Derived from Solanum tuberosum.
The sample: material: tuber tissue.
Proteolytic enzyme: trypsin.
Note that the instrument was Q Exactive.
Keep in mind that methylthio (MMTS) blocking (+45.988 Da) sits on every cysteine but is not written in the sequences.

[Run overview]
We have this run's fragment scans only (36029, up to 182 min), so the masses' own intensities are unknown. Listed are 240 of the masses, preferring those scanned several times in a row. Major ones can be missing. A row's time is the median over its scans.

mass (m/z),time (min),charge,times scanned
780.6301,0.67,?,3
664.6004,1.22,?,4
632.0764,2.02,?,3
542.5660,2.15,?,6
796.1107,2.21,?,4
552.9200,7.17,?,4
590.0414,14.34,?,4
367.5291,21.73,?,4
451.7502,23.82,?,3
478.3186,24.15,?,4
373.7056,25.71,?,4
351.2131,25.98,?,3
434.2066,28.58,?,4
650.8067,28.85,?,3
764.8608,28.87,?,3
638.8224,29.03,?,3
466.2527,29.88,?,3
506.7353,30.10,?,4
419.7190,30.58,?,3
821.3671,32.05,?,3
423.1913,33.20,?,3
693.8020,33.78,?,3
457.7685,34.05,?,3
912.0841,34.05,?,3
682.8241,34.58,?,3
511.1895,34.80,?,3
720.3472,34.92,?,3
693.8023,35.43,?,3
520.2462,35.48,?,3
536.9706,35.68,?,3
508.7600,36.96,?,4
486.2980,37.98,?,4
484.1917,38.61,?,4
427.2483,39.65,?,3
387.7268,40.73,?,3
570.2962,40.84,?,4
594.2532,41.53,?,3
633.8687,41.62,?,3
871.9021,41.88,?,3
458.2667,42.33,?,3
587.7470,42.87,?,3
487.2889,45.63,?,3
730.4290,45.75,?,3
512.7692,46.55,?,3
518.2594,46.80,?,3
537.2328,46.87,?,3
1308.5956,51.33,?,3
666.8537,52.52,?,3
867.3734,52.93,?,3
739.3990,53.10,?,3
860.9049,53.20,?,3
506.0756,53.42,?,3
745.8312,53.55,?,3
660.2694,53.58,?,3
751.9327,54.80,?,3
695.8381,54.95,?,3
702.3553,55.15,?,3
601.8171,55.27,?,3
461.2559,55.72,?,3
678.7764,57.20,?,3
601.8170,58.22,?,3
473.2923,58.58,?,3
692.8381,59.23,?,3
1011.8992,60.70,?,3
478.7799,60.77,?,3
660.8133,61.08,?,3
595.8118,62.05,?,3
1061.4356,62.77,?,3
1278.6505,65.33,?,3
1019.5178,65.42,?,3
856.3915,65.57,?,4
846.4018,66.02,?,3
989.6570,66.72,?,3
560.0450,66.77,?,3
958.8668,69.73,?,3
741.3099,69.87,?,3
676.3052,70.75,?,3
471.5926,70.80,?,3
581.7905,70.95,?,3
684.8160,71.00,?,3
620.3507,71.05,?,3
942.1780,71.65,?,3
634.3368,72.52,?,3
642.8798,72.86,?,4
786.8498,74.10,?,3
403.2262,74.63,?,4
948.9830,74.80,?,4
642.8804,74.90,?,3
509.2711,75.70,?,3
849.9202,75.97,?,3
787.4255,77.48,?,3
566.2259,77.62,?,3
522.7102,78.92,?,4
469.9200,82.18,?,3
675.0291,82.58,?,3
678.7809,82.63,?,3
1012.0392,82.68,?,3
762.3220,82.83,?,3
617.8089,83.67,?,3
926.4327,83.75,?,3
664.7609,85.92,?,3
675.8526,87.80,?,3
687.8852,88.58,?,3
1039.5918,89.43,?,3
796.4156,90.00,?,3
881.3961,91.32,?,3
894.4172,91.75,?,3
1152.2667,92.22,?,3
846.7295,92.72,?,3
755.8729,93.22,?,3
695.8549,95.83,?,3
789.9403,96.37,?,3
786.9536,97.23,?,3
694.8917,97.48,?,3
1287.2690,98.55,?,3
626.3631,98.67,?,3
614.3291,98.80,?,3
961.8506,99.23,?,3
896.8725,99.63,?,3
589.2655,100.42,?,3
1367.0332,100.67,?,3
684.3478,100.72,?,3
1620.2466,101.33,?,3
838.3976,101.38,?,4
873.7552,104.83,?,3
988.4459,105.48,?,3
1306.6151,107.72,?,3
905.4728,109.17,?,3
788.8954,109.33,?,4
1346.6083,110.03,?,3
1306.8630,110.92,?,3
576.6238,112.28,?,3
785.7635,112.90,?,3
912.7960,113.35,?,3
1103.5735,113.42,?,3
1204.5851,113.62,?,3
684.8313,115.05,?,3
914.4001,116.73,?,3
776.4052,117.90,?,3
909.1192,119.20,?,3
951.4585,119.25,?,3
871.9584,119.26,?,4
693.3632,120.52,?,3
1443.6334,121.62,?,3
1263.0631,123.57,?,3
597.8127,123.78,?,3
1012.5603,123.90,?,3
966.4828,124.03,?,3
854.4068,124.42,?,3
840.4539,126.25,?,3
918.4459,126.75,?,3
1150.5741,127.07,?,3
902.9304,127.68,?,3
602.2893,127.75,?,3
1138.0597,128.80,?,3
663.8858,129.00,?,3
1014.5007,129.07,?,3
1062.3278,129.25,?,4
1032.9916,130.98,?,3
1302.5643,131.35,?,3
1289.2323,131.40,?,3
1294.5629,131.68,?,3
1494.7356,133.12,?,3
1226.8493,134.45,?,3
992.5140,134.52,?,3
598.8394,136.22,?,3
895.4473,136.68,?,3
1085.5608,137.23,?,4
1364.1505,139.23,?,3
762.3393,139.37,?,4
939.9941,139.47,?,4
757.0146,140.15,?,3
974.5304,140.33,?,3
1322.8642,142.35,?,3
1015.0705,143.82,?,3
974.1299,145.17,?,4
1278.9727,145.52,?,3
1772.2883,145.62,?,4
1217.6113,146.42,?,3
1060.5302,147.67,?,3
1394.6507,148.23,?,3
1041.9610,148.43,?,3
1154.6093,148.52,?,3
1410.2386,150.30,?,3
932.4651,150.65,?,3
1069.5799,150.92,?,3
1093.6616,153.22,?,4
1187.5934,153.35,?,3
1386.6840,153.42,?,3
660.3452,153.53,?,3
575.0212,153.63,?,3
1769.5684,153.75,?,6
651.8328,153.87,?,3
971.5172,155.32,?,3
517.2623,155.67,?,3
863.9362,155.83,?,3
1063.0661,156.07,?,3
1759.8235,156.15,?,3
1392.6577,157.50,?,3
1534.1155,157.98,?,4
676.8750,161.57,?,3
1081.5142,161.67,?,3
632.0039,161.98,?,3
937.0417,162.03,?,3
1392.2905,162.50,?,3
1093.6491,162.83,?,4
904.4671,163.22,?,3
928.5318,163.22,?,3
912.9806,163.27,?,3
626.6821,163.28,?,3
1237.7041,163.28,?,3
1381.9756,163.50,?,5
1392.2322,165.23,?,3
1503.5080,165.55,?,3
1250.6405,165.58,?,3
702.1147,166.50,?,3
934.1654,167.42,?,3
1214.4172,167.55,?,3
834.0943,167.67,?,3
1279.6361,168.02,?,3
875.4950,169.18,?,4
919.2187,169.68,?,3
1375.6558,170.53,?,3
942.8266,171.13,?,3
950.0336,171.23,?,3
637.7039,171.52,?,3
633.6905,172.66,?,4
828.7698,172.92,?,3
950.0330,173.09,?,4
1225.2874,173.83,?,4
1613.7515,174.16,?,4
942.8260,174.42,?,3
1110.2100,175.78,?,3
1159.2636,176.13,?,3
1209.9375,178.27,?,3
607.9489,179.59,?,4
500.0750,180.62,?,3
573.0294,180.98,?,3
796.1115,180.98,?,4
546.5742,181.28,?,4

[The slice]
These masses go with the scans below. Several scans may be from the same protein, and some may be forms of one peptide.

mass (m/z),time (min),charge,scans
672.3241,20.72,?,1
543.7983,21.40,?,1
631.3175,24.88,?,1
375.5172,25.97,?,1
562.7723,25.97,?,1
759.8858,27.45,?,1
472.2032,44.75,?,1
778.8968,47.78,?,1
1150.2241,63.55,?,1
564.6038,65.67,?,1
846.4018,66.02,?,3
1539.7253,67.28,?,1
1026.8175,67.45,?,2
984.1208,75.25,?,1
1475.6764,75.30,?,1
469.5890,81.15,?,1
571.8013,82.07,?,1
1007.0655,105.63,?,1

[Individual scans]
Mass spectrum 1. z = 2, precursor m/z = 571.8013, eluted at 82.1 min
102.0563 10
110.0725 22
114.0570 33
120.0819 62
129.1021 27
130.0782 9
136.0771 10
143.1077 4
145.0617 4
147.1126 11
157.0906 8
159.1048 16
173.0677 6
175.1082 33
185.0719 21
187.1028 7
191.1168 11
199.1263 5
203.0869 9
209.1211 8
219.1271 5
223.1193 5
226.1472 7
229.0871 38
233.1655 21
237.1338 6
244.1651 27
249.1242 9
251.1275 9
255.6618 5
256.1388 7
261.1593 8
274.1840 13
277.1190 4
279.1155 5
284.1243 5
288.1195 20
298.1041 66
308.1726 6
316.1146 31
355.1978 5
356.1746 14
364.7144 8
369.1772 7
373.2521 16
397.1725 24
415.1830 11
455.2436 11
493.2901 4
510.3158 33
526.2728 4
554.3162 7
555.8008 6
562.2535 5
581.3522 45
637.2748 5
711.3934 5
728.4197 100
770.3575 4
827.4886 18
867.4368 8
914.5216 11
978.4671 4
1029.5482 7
First choice: (ac)-ADSVFAHVVR (very high, 99%)
Source protein: a variant or close relative of Aspartate aminotransferase (KY290_034171, A0ABQ7U3S9)
Fragment annotation: immonium H = 110.0725, b1 = 114.0570, immonium F = 120.0819, int. HV = 237.1338, a3 = 288.1195, b3-H2O = 298.1041, int. AHV = 308.1726, b3 = 316.1146, int. FAH = 356.1746, y6++ = 364.7144, y3 = 373.2521, b4-H2O = 397.1725, b4 = 415.1830, int. VFAH = 455.2436, y4-NH3 = 493.2901, y4 = 510.3158, b5 = 562.2535, y5 = 581.3522, y6-NH3 = 711.3934, y6 = 728.4197, y7 = 827.4886, y8 = 914.5216, y9 = 1029.5482

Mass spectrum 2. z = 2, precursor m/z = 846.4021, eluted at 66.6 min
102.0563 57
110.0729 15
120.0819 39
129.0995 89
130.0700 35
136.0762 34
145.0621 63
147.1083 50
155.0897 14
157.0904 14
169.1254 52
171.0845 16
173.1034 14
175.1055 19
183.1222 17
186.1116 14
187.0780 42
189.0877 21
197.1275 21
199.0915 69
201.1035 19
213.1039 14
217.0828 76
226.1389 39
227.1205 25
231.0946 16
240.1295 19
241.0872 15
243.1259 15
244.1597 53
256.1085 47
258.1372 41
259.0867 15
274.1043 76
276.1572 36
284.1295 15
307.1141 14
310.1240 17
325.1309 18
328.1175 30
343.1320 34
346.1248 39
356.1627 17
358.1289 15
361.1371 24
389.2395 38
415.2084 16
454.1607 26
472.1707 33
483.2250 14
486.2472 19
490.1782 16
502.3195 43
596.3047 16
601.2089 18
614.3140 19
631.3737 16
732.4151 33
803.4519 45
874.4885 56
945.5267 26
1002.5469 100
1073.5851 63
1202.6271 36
First choice: SGESEEAGAAATELIEK (very high, 99%)
Source protein: RanBD1 domain-containing protein (KY290_033893, A0ABQ7U249)
Fragment annotation: immonium E = 102.0563, b2 = 145.0621, b3 = 274.1043, y2 = 276.1572, int. ESE = 346.1248, b4 = 361.1371, y3 = 389.2395, b5-H2O = 472.1707, b5 = 490.1782, y4 = 502.3195, b6-H2O = 601.2089, y6 = 732.4151, y7 = 803.4519, y8 = 874.4885, y9 = 945.5267, y10 = 1002.5469, y11 = 1073.5851, y12 = 1202.6271

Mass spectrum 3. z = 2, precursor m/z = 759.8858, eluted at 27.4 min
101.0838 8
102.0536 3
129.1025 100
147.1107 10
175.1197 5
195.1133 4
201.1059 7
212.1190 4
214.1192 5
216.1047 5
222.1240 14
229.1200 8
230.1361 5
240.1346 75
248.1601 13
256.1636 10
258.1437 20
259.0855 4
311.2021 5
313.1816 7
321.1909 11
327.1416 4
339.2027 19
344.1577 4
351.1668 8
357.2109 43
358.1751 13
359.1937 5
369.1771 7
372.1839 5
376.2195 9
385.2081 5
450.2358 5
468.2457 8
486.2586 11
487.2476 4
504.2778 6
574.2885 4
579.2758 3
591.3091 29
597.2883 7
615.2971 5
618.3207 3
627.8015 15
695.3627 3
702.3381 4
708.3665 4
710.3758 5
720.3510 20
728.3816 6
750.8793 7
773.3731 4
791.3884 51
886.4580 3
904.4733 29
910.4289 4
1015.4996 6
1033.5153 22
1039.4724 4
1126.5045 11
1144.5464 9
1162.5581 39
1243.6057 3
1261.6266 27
First choice: EKVEEIAESQQTK (very high, 99%)
Source protein: RanBD1 domain-containing protein (KY290_033893, A0ABQ7U249)
Fragment annotation: a1 = 102.0536, y1-H2O = 129.1025, y1 = 147.1107, int. VE = 229.1200, b2-H2O = 240.1346, y2 = 248.1601, b2 = 258.1437, b3-H2O = 339.2027, int. SQQ = 344.1577, b3 = 357.2109, y3-NH3 = 359.1937, y3 = 376.2195, b4-H2O = 468.2457, b4 = 486.2586, y4-NH3 = 487.2476, y4 = 504.2778, y5-NH3 = 574.2885, y5 = 591.3091, b5-H2O = 597.2883, b5 = 615.2971, b11-NH3++ = 627.8015, y12++ = 695.3627, y6-H2O = 702.3381, b6-H2O = 710.3758, y6 = 720.3510, b6 = 728.3816, p-H2O++ = 750.8793, y7-H2O = 773.3731, y7 = 791.3884, y8-H2O = 886.4580, y8 = 904.4733, b9 = 1015.4996, y9 = 1033.5153, y10-H2O = 1144.5464, y10 = 1162.5581, y11-H2O = 1243.6057, y11 = 1261.6266

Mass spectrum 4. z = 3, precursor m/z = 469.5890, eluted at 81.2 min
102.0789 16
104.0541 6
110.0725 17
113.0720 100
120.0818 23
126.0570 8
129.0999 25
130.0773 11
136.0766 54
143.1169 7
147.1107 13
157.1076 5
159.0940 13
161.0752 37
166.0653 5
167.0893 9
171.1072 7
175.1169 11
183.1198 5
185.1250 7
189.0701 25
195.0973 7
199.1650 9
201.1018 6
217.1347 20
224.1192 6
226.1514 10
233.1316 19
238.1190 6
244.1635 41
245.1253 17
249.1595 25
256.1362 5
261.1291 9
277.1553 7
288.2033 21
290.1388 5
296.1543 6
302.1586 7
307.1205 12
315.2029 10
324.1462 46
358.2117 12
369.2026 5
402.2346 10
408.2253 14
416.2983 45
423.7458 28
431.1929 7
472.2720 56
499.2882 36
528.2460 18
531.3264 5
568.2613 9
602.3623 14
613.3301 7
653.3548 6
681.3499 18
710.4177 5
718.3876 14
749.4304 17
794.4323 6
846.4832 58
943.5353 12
First choice: WHPFLLNPSAPK (very high, 99%)
Source protein: DSBA-like thioredoxin domain-containing protein (KY290_015452, A0ABQ7VSJ4)
Fragment annotation: immonium H = 110.0725, immonium F = 120.0818, y1 = 147.1107, immonium W = 159.0940, y2 = 244.1635, a2 = 296.1543, y3 = 315.2029, b2 = 324.1462, int. PFL = 358.2117, y4 = 402.2346, y5 = 499.2882, b4 = 568.2613, y6 = 613.3301, a5 = 653.3548, b5 = 681.3499, b6 = 794.4323
Looks chimeric with: GMIYPPFADIRK/3 at m/z 469.92, with b2 = 189.0701, y3 = 416.2983, y4 = 531.3264, y5 = 602.3623, y6 = 749.4304, y7 = 846.4832, y8 = 943.5353

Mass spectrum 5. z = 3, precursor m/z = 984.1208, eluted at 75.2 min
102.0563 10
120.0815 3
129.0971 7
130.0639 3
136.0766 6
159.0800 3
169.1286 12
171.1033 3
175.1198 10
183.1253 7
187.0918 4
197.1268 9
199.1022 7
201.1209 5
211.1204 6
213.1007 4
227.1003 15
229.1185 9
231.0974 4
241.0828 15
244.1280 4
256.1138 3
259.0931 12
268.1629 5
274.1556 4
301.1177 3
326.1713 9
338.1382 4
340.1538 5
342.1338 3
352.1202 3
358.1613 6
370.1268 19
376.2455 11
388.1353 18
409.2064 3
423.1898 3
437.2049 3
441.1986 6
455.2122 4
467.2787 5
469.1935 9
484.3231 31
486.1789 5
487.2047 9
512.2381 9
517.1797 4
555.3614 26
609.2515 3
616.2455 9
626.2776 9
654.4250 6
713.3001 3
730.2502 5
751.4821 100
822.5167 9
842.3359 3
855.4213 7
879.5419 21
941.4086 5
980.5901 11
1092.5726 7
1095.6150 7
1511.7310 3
First choice: EEEVEPEVGENPTGDDEDTGAPVAPIVR (very high, 99%)
Source protein: RanBD1 domain-containing protein (KY290_033893, A0ABQ7U249)
Fragment annotation: a1 = 102.0563, y1 = 175.1198, int. PV = 197.1268, int. EP = 227.1003, int. EV = 229.1185, a2 = 231.0974, b2-H2O = 241.0828, b2 = 259.0931, int. VEP = 326.1713, int. EEV = 358.1613, b3-H2O = 370.1268, y7++ = 376.2455, b3 = 388.1353, int. EVEP = 455.2122, b4-H2O = 469.1935, y4 = 484.3231, b4 = 487.2047, int. PEVGE = 512.2381, y5 = 555.3614, b5 = 616.2455, int. PEVGEN = 626.2776, y6 = 654.4250, b6 = 713.3001, y7 = 751.4821, y8 = 822.5167, b7 = 842.3359, y17++ = 855.4213, y9 = 879.5419, b8 = 941.4086, y10 = 980.5901, y11 = 1095.6150, y15 = 1511.7310

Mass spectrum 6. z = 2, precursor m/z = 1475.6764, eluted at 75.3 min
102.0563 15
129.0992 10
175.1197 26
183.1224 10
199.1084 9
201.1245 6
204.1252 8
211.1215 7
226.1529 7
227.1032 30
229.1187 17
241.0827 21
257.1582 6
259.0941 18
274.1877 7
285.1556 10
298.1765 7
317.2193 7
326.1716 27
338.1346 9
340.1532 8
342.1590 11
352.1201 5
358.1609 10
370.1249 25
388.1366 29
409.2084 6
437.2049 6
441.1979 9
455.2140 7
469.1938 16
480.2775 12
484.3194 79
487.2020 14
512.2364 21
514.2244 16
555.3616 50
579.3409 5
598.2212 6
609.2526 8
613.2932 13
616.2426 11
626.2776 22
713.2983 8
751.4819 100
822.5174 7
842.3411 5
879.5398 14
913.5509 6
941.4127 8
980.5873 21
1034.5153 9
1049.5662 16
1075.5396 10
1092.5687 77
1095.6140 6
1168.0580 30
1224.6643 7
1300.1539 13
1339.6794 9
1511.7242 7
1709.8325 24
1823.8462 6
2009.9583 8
The same neutral mass as scan 5, in a different charge state and at about the same time. Shared peaks include scan 5's y4, y5, y7, y8, y9, y10, y11 and y15.
First choice: EEEVEPEVGENPTGDDEDTGAPVAPIVR (very high, 99%)
Source protein: RanBD1 domain-containing protein (KY290_033893, A0ABQ7U249)
Fragment annotation: a1 = 102.0563, y1 = 175.1197, int. PT = 199.1084, int. EV-CO = 201.1245, int. EP = 227.1032, int. EV = 229.1187, b2-H2O = 241.0827, y2-NH3 = 257.1582, b2 = 259.0941, y2 = 274.1877, int. VEP = 326.1716, int. EEV = 358.1609, b3-H2O = 370.1249, b3 = 388.1366, int. EVEP = 455.2140, b4-H2O = 469.1938, y4 = 484.3194, b4 = 487.2020, int. PEVGE = 512.2364, y5 = 555.3616, b5 = 616.2426, int. PEVGEN = 626.2776, b6 = 713.2983, y7 = 751.4819, y8 = 822.5174, b7 = 842.3411, y9 = 879.5398, b8 = 941.4127, y10 = 980.5873, y11 = 1095.6140, y23++ = 1168.0580, y12 = 1224.6643, y13 = 1339.6794, y15 = 1511.7242, y17 = 1709.8325, y20 = 2009.9583

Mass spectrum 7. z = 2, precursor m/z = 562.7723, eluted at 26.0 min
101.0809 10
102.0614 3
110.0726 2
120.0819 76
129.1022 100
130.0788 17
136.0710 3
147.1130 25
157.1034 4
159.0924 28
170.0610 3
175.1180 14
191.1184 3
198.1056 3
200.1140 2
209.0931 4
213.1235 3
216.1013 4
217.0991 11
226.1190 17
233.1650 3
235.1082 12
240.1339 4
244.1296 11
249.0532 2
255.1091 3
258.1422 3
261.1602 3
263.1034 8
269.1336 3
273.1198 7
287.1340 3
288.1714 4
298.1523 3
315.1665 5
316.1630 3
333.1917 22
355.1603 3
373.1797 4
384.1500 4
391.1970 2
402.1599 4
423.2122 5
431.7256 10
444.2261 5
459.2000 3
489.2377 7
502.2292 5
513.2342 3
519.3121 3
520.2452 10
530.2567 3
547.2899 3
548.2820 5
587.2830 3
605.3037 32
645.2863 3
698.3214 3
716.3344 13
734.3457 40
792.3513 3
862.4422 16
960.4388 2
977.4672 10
First choice: FDKEGSQWK (very high, 99%)
Source protein: RanBD1 domain-containing protein (KY290_033893, A0ABQ7U249)
Fragment annotation: immonium F = 120.0819, y1-H2O = 129.1022, y1 = 147.1130, immonium W = 159.0924, a2 = 235.1082, int. KE-H2O = 240.1339, int. DK = 244.1296, int. GSQ-H2O = 255.1091, int. KE = 258.1422, b2 = 263.1034, int. GSQ = 273.1198, int. KEG = 315.1665, y2-NH3 = 316.1630, y2 = 333.1917, b3 = 391.1970, int. EGSQ = 402.1599, y7-NH3++ = 423.2122, y7++ = 431.7256, y3-NH3 = 444.2261, int. GSQW = 459.2000, y8++ = 489.2377, b4-H2O = 502.2292, b4 = 520.2452, y4 = 548.2820, y5 = 605.3037, y6-H2O = 716.3344, y6 = 734.3457, b7 = 792.3513, y7 = 862.4422, y8 = 977.4672

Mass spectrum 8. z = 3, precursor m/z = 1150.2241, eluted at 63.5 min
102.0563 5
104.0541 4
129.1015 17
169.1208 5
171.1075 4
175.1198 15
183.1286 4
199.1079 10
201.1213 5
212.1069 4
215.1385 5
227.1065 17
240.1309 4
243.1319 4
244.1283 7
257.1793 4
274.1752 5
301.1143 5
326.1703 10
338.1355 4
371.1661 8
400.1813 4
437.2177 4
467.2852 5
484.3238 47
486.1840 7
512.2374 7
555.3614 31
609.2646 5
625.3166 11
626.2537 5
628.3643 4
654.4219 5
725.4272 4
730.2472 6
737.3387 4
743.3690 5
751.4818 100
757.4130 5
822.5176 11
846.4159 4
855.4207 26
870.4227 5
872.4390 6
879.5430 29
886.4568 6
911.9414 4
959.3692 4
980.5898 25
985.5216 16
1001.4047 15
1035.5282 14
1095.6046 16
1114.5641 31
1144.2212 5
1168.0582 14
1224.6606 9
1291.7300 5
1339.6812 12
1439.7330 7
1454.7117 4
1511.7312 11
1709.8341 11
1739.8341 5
Relative to scan 5, this peptide measures about 498.31 Da heavier. Shared peaks include scan 5's y6, y7, y8, y9, y10, y11, y15 and y17++. Shifted by that mass: that scan's b2 to 757.4130 (b6 here), b3 to 886.4568 (b7 here), b4 to 985.5216 (b8 here), b5 to 1114.5641 (b9 here), b8 to 1439.7330 (b12 here).
First choice: LEKKEEEVEPEVGENPTGDDEDTGAPVAPIVR (very high, 99%)
Source protein: RanBD1 domain-containing protein (KY290_033893, A0ABQ7U249)
Fragment annotation: immonium E = 102.0563, y1 = 175.1198, int. PT = 199.1079, a2 = 215.1385, b2 = 243.1319, int. GEN = 301.1143, int. VEP = 326.1703, int. VGEN = 400.1813, y4 = 484.3238, int. PTGDD = 486.1840, int. PEVGE = 512.2374, y5 = 555.3614, b5 = 628.3643, y6 = 654.4219, y7 = 751.4818, b6 = 757.4130, y8 = 822.5176, y17-H2O++ = 846.4159, y17++ = 855.4207, b15++ = 870.4227, y9 = 879.5430, b7 = 886.4568, y10 = 980.5898, b8 = 985.5216, y11 = 1095.6046, b9 = 1114.5641, p-H2O+++ = 1144.2212, y23++ = 1168.0582, y12 = 1224.6606, y13 = 1339.6812, b12 = 1439.7330, y14 = 1454.7117, y15 = 1511.7312, y17 = 1709.8341, b15 = 1739.8341

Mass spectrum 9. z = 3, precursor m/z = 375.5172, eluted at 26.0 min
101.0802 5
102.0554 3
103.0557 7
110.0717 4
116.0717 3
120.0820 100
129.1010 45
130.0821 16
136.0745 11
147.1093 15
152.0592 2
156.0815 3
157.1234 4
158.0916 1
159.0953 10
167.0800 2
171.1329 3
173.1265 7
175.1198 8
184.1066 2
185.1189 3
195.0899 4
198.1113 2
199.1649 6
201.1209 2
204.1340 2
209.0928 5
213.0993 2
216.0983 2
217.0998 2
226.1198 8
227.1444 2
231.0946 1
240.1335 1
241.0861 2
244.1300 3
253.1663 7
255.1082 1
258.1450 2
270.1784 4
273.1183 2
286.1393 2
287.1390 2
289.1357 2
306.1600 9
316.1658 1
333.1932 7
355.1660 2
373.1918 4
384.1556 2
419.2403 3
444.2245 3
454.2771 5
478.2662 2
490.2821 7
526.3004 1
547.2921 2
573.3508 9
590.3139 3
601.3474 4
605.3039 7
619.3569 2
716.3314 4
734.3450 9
The same neutral mass as scan 7, in a different charge state and at about the same time. The peaks in common include that scan's y2, y5 and y6.
First choice: FDKEGSQWK (very high, 99%)
Source protein: RanBD1 domain-containing protein (KY290_033893, A0ABQ7U249)
Fragment annotation: immonium E = 102.0554, immonium F = 120.0820, y1-H2O = 129.1010, int. GSQ-H2O = 255.1082, int. GSQ = 273.1183, b5++ = 289.1357, y2-NH3 = 316.1658, y2 = 333.1932, b3-H2O = 373.1918, y3-NH3 = 444.2245, y5 = 605.3039, y6-H2O = 716.3314, y6 = 734.3450

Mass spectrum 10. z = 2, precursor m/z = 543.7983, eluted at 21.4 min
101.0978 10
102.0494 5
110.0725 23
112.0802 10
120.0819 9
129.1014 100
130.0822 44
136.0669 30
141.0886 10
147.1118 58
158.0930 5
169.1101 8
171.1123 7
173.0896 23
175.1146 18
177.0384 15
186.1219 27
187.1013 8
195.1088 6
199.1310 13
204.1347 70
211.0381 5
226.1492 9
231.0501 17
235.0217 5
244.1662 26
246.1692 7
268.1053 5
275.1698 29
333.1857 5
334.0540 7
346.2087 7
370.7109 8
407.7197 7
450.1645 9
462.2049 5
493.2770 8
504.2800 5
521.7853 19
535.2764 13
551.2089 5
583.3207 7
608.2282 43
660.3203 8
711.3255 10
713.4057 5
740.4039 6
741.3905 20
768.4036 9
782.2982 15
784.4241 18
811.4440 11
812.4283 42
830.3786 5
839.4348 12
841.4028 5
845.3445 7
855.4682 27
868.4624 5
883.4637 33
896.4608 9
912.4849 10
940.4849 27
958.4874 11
First choice: TPIRDSAAAGK (very high, 99%)
Source protein: ribose-5-phosphate isomerase (KY290_002475, A0ABQ7WQ60)
Fragment annotation: y1-H2O = 129.1014, y1 = 147.1118, a2 = 171.1123, y2-H2O = 186.1219, y2 = 204.1347, y3 = 275.1698, y4 = 346.2087, y10++ = 493.2770, y6 = 504.2800, b5 = 583.3207, b7 = 741.3905, b8 = 812.4283, a9 = 855.4682, b9 = 883.4637, a10 = 912.4849, b10 = 940.4849

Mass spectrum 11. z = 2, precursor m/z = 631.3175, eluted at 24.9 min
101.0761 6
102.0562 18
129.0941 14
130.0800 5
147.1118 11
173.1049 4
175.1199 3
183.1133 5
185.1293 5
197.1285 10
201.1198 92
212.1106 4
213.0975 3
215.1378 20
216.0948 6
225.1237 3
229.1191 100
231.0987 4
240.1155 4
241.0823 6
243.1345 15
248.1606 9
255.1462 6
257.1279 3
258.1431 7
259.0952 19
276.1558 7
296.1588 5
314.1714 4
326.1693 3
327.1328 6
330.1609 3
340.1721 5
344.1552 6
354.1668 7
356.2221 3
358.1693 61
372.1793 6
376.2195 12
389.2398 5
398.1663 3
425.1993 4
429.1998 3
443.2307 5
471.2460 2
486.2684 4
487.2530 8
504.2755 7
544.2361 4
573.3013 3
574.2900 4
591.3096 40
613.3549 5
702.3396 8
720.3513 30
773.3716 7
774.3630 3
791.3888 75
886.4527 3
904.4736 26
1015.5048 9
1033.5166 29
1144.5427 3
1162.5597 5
Against scan 3, this peptide measures about 257.14 Da lighter. Recurring here: scan 3's y3, y4, y5, y6, y7, y8, y9 and y10. Shifted by that mass: scan 3's b4 to 229.1191 (b2 here), b6 to 471.2460 (b4 here).
First choice: VEEIAESQQTK (very high, 99%)
Source protein: RanBD1 domain-containing protein (KY290_033893, A0ABQ7U249)
Fragment annotation: immonium E = 102.0562, y1 = 147.1118, int. IA = 185.1293, int. EI-CO = 215.1378, int. EI-H2O = 225.1237, b2 = 229.1191, int. EI = 243.1345, y2 = 248.1606, y5++ = 296.1588, int. EIA = 314.1714, int. SQQ = 344.1552, int. EEI-H2O = 354.1668, int. QQT = 358.1693, int. EEI = 372.1793, y3 = 376.2195, b4 = 471.2460, y4-H2O = 486.2684, y4-NH3 = 487.2530, y4 = 504.2755, y5-H2O = 573.3013, y5 = 591.3096, y6-H2O = 702.3396, y6 = 720.3513, y7-H2O = 773.3716, y7-NH3 = 774.3630, y7 = 791.3888, y8 = 904.4736, y9-H2O = 1015.5048, y9 = 1033.5166, y10-H2O = 1144.5427, y10 = 1162.5597

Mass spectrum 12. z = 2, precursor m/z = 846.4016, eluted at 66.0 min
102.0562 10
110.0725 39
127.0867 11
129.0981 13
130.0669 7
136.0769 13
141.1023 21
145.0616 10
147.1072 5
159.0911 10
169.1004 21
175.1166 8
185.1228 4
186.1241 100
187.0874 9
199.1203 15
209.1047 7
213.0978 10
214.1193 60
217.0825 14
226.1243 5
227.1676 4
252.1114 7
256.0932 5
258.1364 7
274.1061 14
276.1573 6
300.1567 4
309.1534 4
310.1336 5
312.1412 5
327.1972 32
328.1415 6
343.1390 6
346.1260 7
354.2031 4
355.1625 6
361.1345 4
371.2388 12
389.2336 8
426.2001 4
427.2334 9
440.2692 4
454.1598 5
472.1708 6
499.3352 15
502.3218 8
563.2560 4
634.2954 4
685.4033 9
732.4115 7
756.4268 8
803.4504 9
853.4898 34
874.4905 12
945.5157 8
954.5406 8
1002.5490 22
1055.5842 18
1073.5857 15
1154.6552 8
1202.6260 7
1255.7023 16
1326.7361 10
Same precursor as scan 2. Recurring here: scan 2's y4, y6, y7, y8, y9, y10, y11 and y12.
First choice: SGESEEAGAAATELIEK (very high, 99%)
Source protein: RanBD1 domain-containing protein (KY290_033893, A0ABQ7U249)
Fragment annotation: immonium E = 102.0562, b2 = 145.0616, int. AAA = 214.1193, b3-H2O = 256.0932, b3 = 274.1061, y2 = 276.1573, int. ESE = 346.1260, b4 = 361.1345, y3 = 389.2336, b5-H2O = 472.1708, y4 = 502.3218, y6 = 732.4115, y7 = 803.4504, y8 = 874.4905, y9 = 945.5157, y10 = 1002.5490, y11-H2O = 1055.5842, y11 = 1073.5857, y12 = 1202.6260

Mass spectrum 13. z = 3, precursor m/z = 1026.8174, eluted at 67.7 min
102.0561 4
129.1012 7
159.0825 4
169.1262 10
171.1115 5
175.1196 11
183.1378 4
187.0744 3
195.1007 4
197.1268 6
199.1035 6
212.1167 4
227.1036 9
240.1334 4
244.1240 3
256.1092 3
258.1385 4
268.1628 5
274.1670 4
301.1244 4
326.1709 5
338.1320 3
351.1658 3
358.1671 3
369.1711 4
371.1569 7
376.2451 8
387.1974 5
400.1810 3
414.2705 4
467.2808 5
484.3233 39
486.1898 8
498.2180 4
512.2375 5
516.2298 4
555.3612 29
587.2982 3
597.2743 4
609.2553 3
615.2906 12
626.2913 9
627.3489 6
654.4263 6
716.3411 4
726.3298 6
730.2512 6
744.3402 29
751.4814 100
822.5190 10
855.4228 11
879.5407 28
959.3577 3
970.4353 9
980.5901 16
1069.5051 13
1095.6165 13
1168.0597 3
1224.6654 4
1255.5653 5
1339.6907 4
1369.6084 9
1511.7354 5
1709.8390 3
Relative to scan 5, this peptide measures about 128.09 Da heavier. Shared peaks include that scan's y7, y7++, y8, y9, y10, y11, y15 and y17++. Moved by the same mass: scan 5's b3 to 516.2298 (b4 here), b5 to 744.3402 (b6 here), b7 to 970.4353 (b8 here), b8 to 1069.5051 (b9 here).
First choice: KEEEVEPEVGENPTGDDEDTGAPVAPIVR (very high, 99%)
Source protein: RanBD1 domain-containing protein (KY290_033893, A0ABQ7U249)
Fragment annotation: immonium E = 102.0561, int. VA = 171.1115, y1 = 175.1196, int. PV = 197.1268, int. EP = 227.1036, b2-H2O = 240.1334, int. VEP = 326.1709, int. PTGD = 371.1569, y7++ = 376.2451, int. VGEN = 400.1810, y4 = 484.3233, b4-H2O = 498.2180, int. PEVGE = 512.2375, b4 = 516.2298, y5 = 555.3612, y6 = 654.4263, a6 = 716.3411, b6-H2O = 726.3298, b6 = 744.3402, y7 = 751.4814, y8 = 822.5190, y17++ = 855.4228, y9 = 879.5407, b8 = 970.4353, y10 = 980.5901, b9 = 1069.5051, y11 = 1095.6165, y23++ = 1168.0597, y12 = 1224.6654, b11 = 1255.5653, y13 = 1339.6907, b12 = 1369.6084, y15 = 1511.7354, y17 = 1709.8390

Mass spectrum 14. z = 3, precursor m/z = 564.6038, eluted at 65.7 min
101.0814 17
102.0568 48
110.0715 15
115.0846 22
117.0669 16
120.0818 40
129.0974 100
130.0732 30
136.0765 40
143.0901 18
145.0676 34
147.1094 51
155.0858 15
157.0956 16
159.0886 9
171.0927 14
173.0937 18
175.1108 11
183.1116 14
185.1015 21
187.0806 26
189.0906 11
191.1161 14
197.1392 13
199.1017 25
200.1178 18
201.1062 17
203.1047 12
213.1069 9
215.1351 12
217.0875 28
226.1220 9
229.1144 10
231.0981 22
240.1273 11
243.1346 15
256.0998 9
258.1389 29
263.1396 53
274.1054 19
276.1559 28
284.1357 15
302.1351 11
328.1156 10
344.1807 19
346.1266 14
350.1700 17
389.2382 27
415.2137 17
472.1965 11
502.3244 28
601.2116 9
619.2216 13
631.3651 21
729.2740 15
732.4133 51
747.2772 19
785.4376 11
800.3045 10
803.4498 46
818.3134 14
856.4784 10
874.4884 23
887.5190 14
The same neutral mass as scan 2, in a different charge state. Recurring here: scan 2's b3, y2, y3, y4, y6, y7 and y8.
First choice: SGESEEAGAAATELIEK (very high, 99%)
Source protein: RanBD1 domain-containing protein (KY290_033893, A0ABQ7U249)
Fragment annotation: a2 = 117.0669, b3 = 274.1054, y2 = 276.1559, int. ATE = 302.1351, int. ESE-H2O = 328.1156, int. TEL = 344.1807, int. ESE = 346.1266, y3 = 389.2382, y4 = 502.3244, b6-H2O = 601.2116, b6 = 619.2216, y5 = 631.3651, b8-H2O = 729.2740, y6 = 732.4133, b8 = 747.2772, y7-H2O = 785.4376, b9-H2O = 800.3045, y7 = 803.4498, b9 = 818.3134, y8-H2O = 856.4784, y8 = 874.4884

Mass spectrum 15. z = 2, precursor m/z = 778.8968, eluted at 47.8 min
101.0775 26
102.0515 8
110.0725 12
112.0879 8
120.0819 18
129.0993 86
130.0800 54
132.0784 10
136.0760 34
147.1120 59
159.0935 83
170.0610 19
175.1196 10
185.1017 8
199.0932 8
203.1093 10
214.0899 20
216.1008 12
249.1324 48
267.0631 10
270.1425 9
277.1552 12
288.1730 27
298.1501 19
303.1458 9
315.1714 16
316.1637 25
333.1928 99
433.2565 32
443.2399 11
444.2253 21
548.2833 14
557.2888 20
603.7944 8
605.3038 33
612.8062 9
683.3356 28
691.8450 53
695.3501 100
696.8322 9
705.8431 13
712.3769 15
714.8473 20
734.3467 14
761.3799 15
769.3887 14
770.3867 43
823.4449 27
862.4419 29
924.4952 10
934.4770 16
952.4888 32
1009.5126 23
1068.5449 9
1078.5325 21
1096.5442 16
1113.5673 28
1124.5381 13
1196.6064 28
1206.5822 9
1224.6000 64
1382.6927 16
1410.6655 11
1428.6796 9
Relative to scan 7, the neutral mass is about 432.25 Da heavier. Shared peaks include that scan's y1, y2, y4, y5, y6 and y7. Shifted by that mass: scan 7's b2 to 695.3501 (b5 here), b3 to 823.4449 (b6 here), b4 to 952.4888 (b7 here), b7 to 1224.6000 (b10 here).
First choice: LYRFDKEGSQWK (very high, 99%)
Source protein: RanBD1 domain-containing protein (KY290_033893, A0ABQ7U249)
Fragment annotation: immonium R-NH3 = 112.0879, immonium F = 120.0819, immonium Y = 136.0760, y1 = 147.1120, immonium W = 159.0935, b2 = 277.1552, y2-NH3 = 316.1637, y2 = 333.1928, b3 = 433.2565, y3-H2O = 443.2399, y3-NH3 = 444.2253, y4 = 548.2833, b10-H2O++ = 603.7944, y5 = 605.3038, b10++ = 612.8062, b5 = 695.3501, b11-H2O++ = 696.8322, b11++ = 705.8431, y6 = 734.3467, p-NH3++ = 770.3867, b6 = 823.4449, y7 = 862.4419, a7 = 924.4952, b7-H2O = 934.4770, b7 = 952.4888, b8 = 1009.5126, a9 = 1068.5449, b9-H2O = 1078.5325, b9 = 1096.5442, y9 = 1124.5381, a10 = 1196.6064, b10-H2O = 1206.5822, b10 = 1224.6000

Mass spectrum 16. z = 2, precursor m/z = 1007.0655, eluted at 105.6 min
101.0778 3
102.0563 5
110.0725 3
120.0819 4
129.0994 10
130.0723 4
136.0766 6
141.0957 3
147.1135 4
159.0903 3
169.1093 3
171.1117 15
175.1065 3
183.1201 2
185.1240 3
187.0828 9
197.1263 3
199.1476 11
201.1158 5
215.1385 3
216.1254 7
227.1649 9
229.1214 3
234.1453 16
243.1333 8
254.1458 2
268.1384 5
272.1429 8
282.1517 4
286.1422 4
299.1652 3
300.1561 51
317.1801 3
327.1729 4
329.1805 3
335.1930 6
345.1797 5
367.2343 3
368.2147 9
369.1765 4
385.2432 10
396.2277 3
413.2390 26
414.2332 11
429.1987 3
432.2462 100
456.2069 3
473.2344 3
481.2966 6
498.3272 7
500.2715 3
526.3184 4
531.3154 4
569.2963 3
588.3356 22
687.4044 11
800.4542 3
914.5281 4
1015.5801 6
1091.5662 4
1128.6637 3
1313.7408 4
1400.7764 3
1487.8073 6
First choice: LGELLSSGQLTNIVGVPTSK (very high, 99%)
Source protein: ribose-5-phosphate isomerase (KY290_002475, A0ABQ7WQ60)
Fragment annotation: immonium E = 102.0563, y1 = 147.1135, b2 = 171.1117, int. LT = 215.1385, y2 = 234.1453, int. EL = 243.1333, int. PTS = 286.1422, b3 = 300.1561, y3-H2O = 317.1801, int. LTN = 329.1805, y3 = 335.1930, int. LSSG = 345.1797, a4 = 385.2432, b4 = 413.2390, y4-H2O = 414.2332, y4 = 432.2462, y5 = 531.3154, y6 = 588.3356, y7 = 687.4044, y9 = 914.5281, y10 = 1015.5801, y11 = 1128.6637, y13 = 1313.7408, y14 = 1400.7764, y15 = 1487.8073

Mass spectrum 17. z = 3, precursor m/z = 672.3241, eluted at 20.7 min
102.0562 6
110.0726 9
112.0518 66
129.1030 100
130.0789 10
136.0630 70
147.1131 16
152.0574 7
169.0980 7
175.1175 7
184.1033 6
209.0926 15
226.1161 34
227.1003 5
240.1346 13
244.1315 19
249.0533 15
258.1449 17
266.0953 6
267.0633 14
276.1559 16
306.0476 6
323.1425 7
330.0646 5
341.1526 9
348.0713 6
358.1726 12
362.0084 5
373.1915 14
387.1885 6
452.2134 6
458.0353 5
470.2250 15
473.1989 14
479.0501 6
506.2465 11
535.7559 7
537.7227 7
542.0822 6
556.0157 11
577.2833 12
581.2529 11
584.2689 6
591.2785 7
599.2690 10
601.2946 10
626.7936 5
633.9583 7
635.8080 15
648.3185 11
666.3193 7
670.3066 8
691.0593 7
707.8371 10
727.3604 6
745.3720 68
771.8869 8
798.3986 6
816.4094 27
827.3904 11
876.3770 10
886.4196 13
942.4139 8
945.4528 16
First choice: DKNDKPEDKEAPAATEEK (very high, 99%)
Source protein: RanBD1 domain-containing protein (KY290_033893, A0ABQ7U249)
Fragment annotation: immonium E = 102.0562, y1-H2O = 129.1030, y1 = 147.1131, int. AP = 169.0980, b2-H2O = 226.1161, b2-NH3 = 227.1003, int. APA = 240.1346, b2 = 244.1315, y2-H2O = 258.1449, y2 = 276.1559, b3 = 358.1726, y7++ = 373.1915, y3-H2O = 387.1885, int. DKPE = 470.2250, b4 = 473.1989, y4 = 506.2465, b9++ = 535.7559, y5 = 577.2833, b5-NH3 = 584.2689, b10-H2O++ = 591.2785, int. PEDKE = 599.2690, b5 = 601.2946, b11-H2O++ = 626.7936, y6 = 648.3185, p-H2O+++ = 666.3193, int. PEDKEA = 670.3066, y13++ = 707.8371, y7-H2O = 727.3604, y7 = 745.3720, y14++ = 771.8869, y8-H2O = 798.3986, y8 = 816.4094, b7 = 827.3904, y16++ = 886.4196, b8 = 942.4139, y9 = 945.4528

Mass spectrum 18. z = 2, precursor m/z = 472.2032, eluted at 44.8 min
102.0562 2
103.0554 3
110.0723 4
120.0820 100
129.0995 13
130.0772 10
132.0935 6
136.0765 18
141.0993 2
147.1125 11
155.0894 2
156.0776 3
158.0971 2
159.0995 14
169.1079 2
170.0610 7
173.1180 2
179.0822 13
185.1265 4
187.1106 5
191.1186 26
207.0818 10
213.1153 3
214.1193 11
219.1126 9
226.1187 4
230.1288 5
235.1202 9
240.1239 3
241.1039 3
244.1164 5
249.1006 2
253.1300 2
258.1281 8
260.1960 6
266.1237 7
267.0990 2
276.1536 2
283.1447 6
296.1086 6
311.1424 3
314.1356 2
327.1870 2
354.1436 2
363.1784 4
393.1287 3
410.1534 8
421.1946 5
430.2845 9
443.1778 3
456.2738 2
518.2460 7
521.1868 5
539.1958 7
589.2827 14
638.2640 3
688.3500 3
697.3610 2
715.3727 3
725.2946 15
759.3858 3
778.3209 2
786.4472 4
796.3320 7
First choice: FASVENCK (very high, 99%)
Source protein: RanBD1 domain-containing protein (KY290_033893, A0ABQ7U249)
Fragment annotation: immonium E = 102.0562, immonium F = 120.0820, y1 = 147.1125, a2 = 191.1186, b2 = 219.1126, y2 = 296.1086, y6-H2O++ = 354.1436, y3-NH3 = 393.1287, y3 = 410.1534, y4-H2O = 521.1868, y4 = 539.1958, y5 = 638.2640, y6 = 725.2946, y7-H2O = 778.3209, y7 = 796.3320

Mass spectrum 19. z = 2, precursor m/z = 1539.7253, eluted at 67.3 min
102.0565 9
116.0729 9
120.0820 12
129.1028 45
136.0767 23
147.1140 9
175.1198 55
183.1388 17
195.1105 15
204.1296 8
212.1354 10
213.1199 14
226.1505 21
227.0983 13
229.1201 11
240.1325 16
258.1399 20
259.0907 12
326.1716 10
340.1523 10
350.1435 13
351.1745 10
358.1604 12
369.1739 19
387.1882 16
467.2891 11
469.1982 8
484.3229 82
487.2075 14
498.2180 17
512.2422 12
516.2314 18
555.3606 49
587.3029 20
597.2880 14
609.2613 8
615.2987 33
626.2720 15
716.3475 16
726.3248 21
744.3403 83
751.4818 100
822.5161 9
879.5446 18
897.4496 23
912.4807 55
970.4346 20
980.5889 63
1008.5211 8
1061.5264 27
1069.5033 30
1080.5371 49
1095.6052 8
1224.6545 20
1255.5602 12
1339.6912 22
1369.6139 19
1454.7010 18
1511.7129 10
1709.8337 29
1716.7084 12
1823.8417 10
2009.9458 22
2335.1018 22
The same neutral mass as scan 13, at another charge and at about the same time. Shared peaks include that scan's y8, y9, y10, y11, y12, y13, y15 and y17.
First choice: KEEEVEPEVGENPTGDDEDTGAPVAPIVR (high, 95%); alternatively EKEEVEPEVGENPTGDDEDTGAPVAPIVR (very low, 5%)
The order of two neighbouring residues is in doubt.
Source protein: RanBD1 domain-containing protein (KY290_033893, A0ABQ7U249)
Fragment annotation (top candidate): immonium E = 102.0565, y1 = 175.1198, int. EV = 229.1201, b2-H2O = 240.1325, b2 = 258.1399, int. EE = 259.0907, int. VEP = 326.1716, int. EEV-H2O = 340.1523, int. EEV = 358.1604, b3-H2O = 369.1739, b3 = 387.1882, y4-NH3 = 467.2891, y4 = 484.3229, b4-H2O = 498.2180, b4 = 516.2314, y5 = 555.3606, a5 = 587.3029, b5-H2O = 597.2880, b5 = 615.2987, a6 = 716.3475, b6-H2O = 726.3248, b6 = 744.3403, y7 = 751.4818, y8 = 822.5161, y9 = 879.5446, b8 = 970.4346, y10 = 980.5889, b9 = 1069.5033, y11 = 1095.6052, y12 = 1224.6545, b11 = 1255.5602, y13 = 1339.6912, b12 = 1369.6139, y14 = 1454.7010, y15 = 1511.7129, y17 = 1709.8337, y18 = 1823.8417, y20 = 2009.9458, y23 = 2335.1018

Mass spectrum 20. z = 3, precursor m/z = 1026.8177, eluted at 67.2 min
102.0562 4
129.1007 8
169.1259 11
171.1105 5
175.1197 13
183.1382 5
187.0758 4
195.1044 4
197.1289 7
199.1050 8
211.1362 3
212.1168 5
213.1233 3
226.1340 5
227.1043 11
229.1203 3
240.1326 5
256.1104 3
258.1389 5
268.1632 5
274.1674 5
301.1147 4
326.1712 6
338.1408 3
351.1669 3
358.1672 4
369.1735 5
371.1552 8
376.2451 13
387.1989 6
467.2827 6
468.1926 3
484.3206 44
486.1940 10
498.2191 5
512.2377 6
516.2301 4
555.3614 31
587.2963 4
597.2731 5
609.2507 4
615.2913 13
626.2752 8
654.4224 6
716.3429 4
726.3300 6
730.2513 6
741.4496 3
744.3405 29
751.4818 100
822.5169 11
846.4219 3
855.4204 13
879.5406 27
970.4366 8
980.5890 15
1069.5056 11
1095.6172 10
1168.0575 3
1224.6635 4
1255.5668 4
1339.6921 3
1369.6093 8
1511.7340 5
Same precursor as scan 13. The peaks in common include that scan's y9, y10, y11, y12, y13, y15, y17++ and y23++.
First choice: KEEEVEPEVGENPTGDDEDTGAPVAPIVR (very high, 99%)
Source protein: RanBD1 domain-containing protein (KY290_033893, A0ABQ7U249)
Fragment annotation: immonium E = 102.0562, y1 = 175.1197, int. PV = 197.1289, int. EP = 227.1043, int. EV = 229.1203, b2-H2O = 240.1326, int. APV = 268.1632, int. GEN = 301.1147, int. VEP = 326.1712, b3-H2O = 369.1735, int. PTGD = 371.1552, y7++ = 376.2451, y4 = 484.3206, b4-H2O = 498.2191, int. PEVGE = 512.2377, b4 = 516.2301, y5 = 555.3614, int. PEVGEN = 626.2752, a6 = 716.3429, b6-H2O = 726.3300, b6 = 744.3405, y7 = 751.4818, y8 = 822.5169, y17-H2O++ = 846.4219, y17++ = 855.4204, y9 = 879.5406, b8 = 970.4366, y10 = 980.5890, b9 = 1069.5056, y11 = 1095.6172, y23++ = 1168.0575, y12 = 1224.6635, b11 = 1255.5668, y13 = 1339.6921, b12 = 1369.6093, y15 = 1511.7340

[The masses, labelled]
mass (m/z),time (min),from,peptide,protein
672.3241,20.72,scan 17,DKNDKPEDKEAPAATEEK,RanBD1 domain-containing protein (A0ABQ7U249)
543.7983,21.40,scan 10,TPIRDSAAAGK,ribose-5-phosphate isomerase (A0ABQ7WQ60)
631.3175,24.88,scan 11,VEEIAESQQTK,RanBD1 domain-containing protein (A0ABQ7U249)
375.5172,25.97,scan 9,FDKEGSQWK,RanBD1 domain-containing protein (A0ABQ7U249)
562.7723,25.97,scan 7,FDKEGSQWK,RanBD1 domain-containing protein (A0ABQ7U249)
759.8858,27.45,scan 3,EKVEEIAESQQTK,RanBD1 domain-containing protein (A0ABQ7U249)
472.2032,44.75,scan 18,FASVENCK,RanBD1 domain-containing protein (A0ABQ7U249)
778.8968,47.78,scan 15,LYRFDKEGSQWK,RanBD1 domain-containing protein (A0ABQ7U249)
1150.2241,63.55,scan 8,LEKKEEEVEPEVGENPTGDDEDTGAPVAPIVR,RanBD1 domain-containing protein (A0ABQ7U249)
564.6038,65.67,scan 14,SGESEEAGAAATELIEK,RanBD1 domain-containing protein (A0ABQ7U249)
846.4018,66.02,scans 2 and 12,SGESEEAGAAATELIEK,RanBD1 domain-containing protein (A0ABQ7U249)
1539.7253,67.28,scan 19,KEEEVEPEVGENPTGDDEDTGAPVAPIVR,RanBD1 domain-containing protein (A0ABQ7U249)
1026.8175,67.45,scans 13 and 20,KEEEVEPEVGENPTGDDEDTGAPVAPIVR,RanBD1 domain-containing protein (A0ABQ7U249)
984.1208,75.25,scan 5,EEEVEPEVGENPTGDDEDTGAPVAPIVR,RanBD1 domain-containing protein (A0ABQ7U249)
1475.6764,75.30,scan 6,EEEVEPEVGENPTGDDEDTGAPVAPIVR,RanBD1 domain-containing protein (A0ABQ7U249)
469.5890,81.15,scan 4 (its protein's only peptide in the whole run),WHPFLLNPSAPK,DSBA-like thioredoxin domain-containing protein (A0ABQ7VSJ4) (rests on one peptide)
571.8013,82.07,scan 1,(ac)-ADSVFAHVVR,a variant or close relative of Aspartate aminotransferase (A0ABQ7U3S9)
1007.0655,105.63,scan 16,LGELLSSGQLTNIVGVPTSK,ribose-5-phosphate isomerase (A0ABQ7WQ60)

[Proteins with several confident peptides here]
- Scans 2, 3, 5, 6, 7, 8, 9, 11, 12, 13, 14, 15, 17, 18, 19 and 20: 10 peptides of RanBD1 domain-containing protein (KY290_033893, A0ABQ7U249). These scans cover residues 10-41, 64-75, 148-155, 159-188 and 195-212 of its 224 residues.
- Scans 10 and 16: 2 peptides of ribose-5-phosphate isomerase (KY290_002475, A0ABQ7WQ60). These scans cover residues 97-116 and 248-258 of its 292 residues.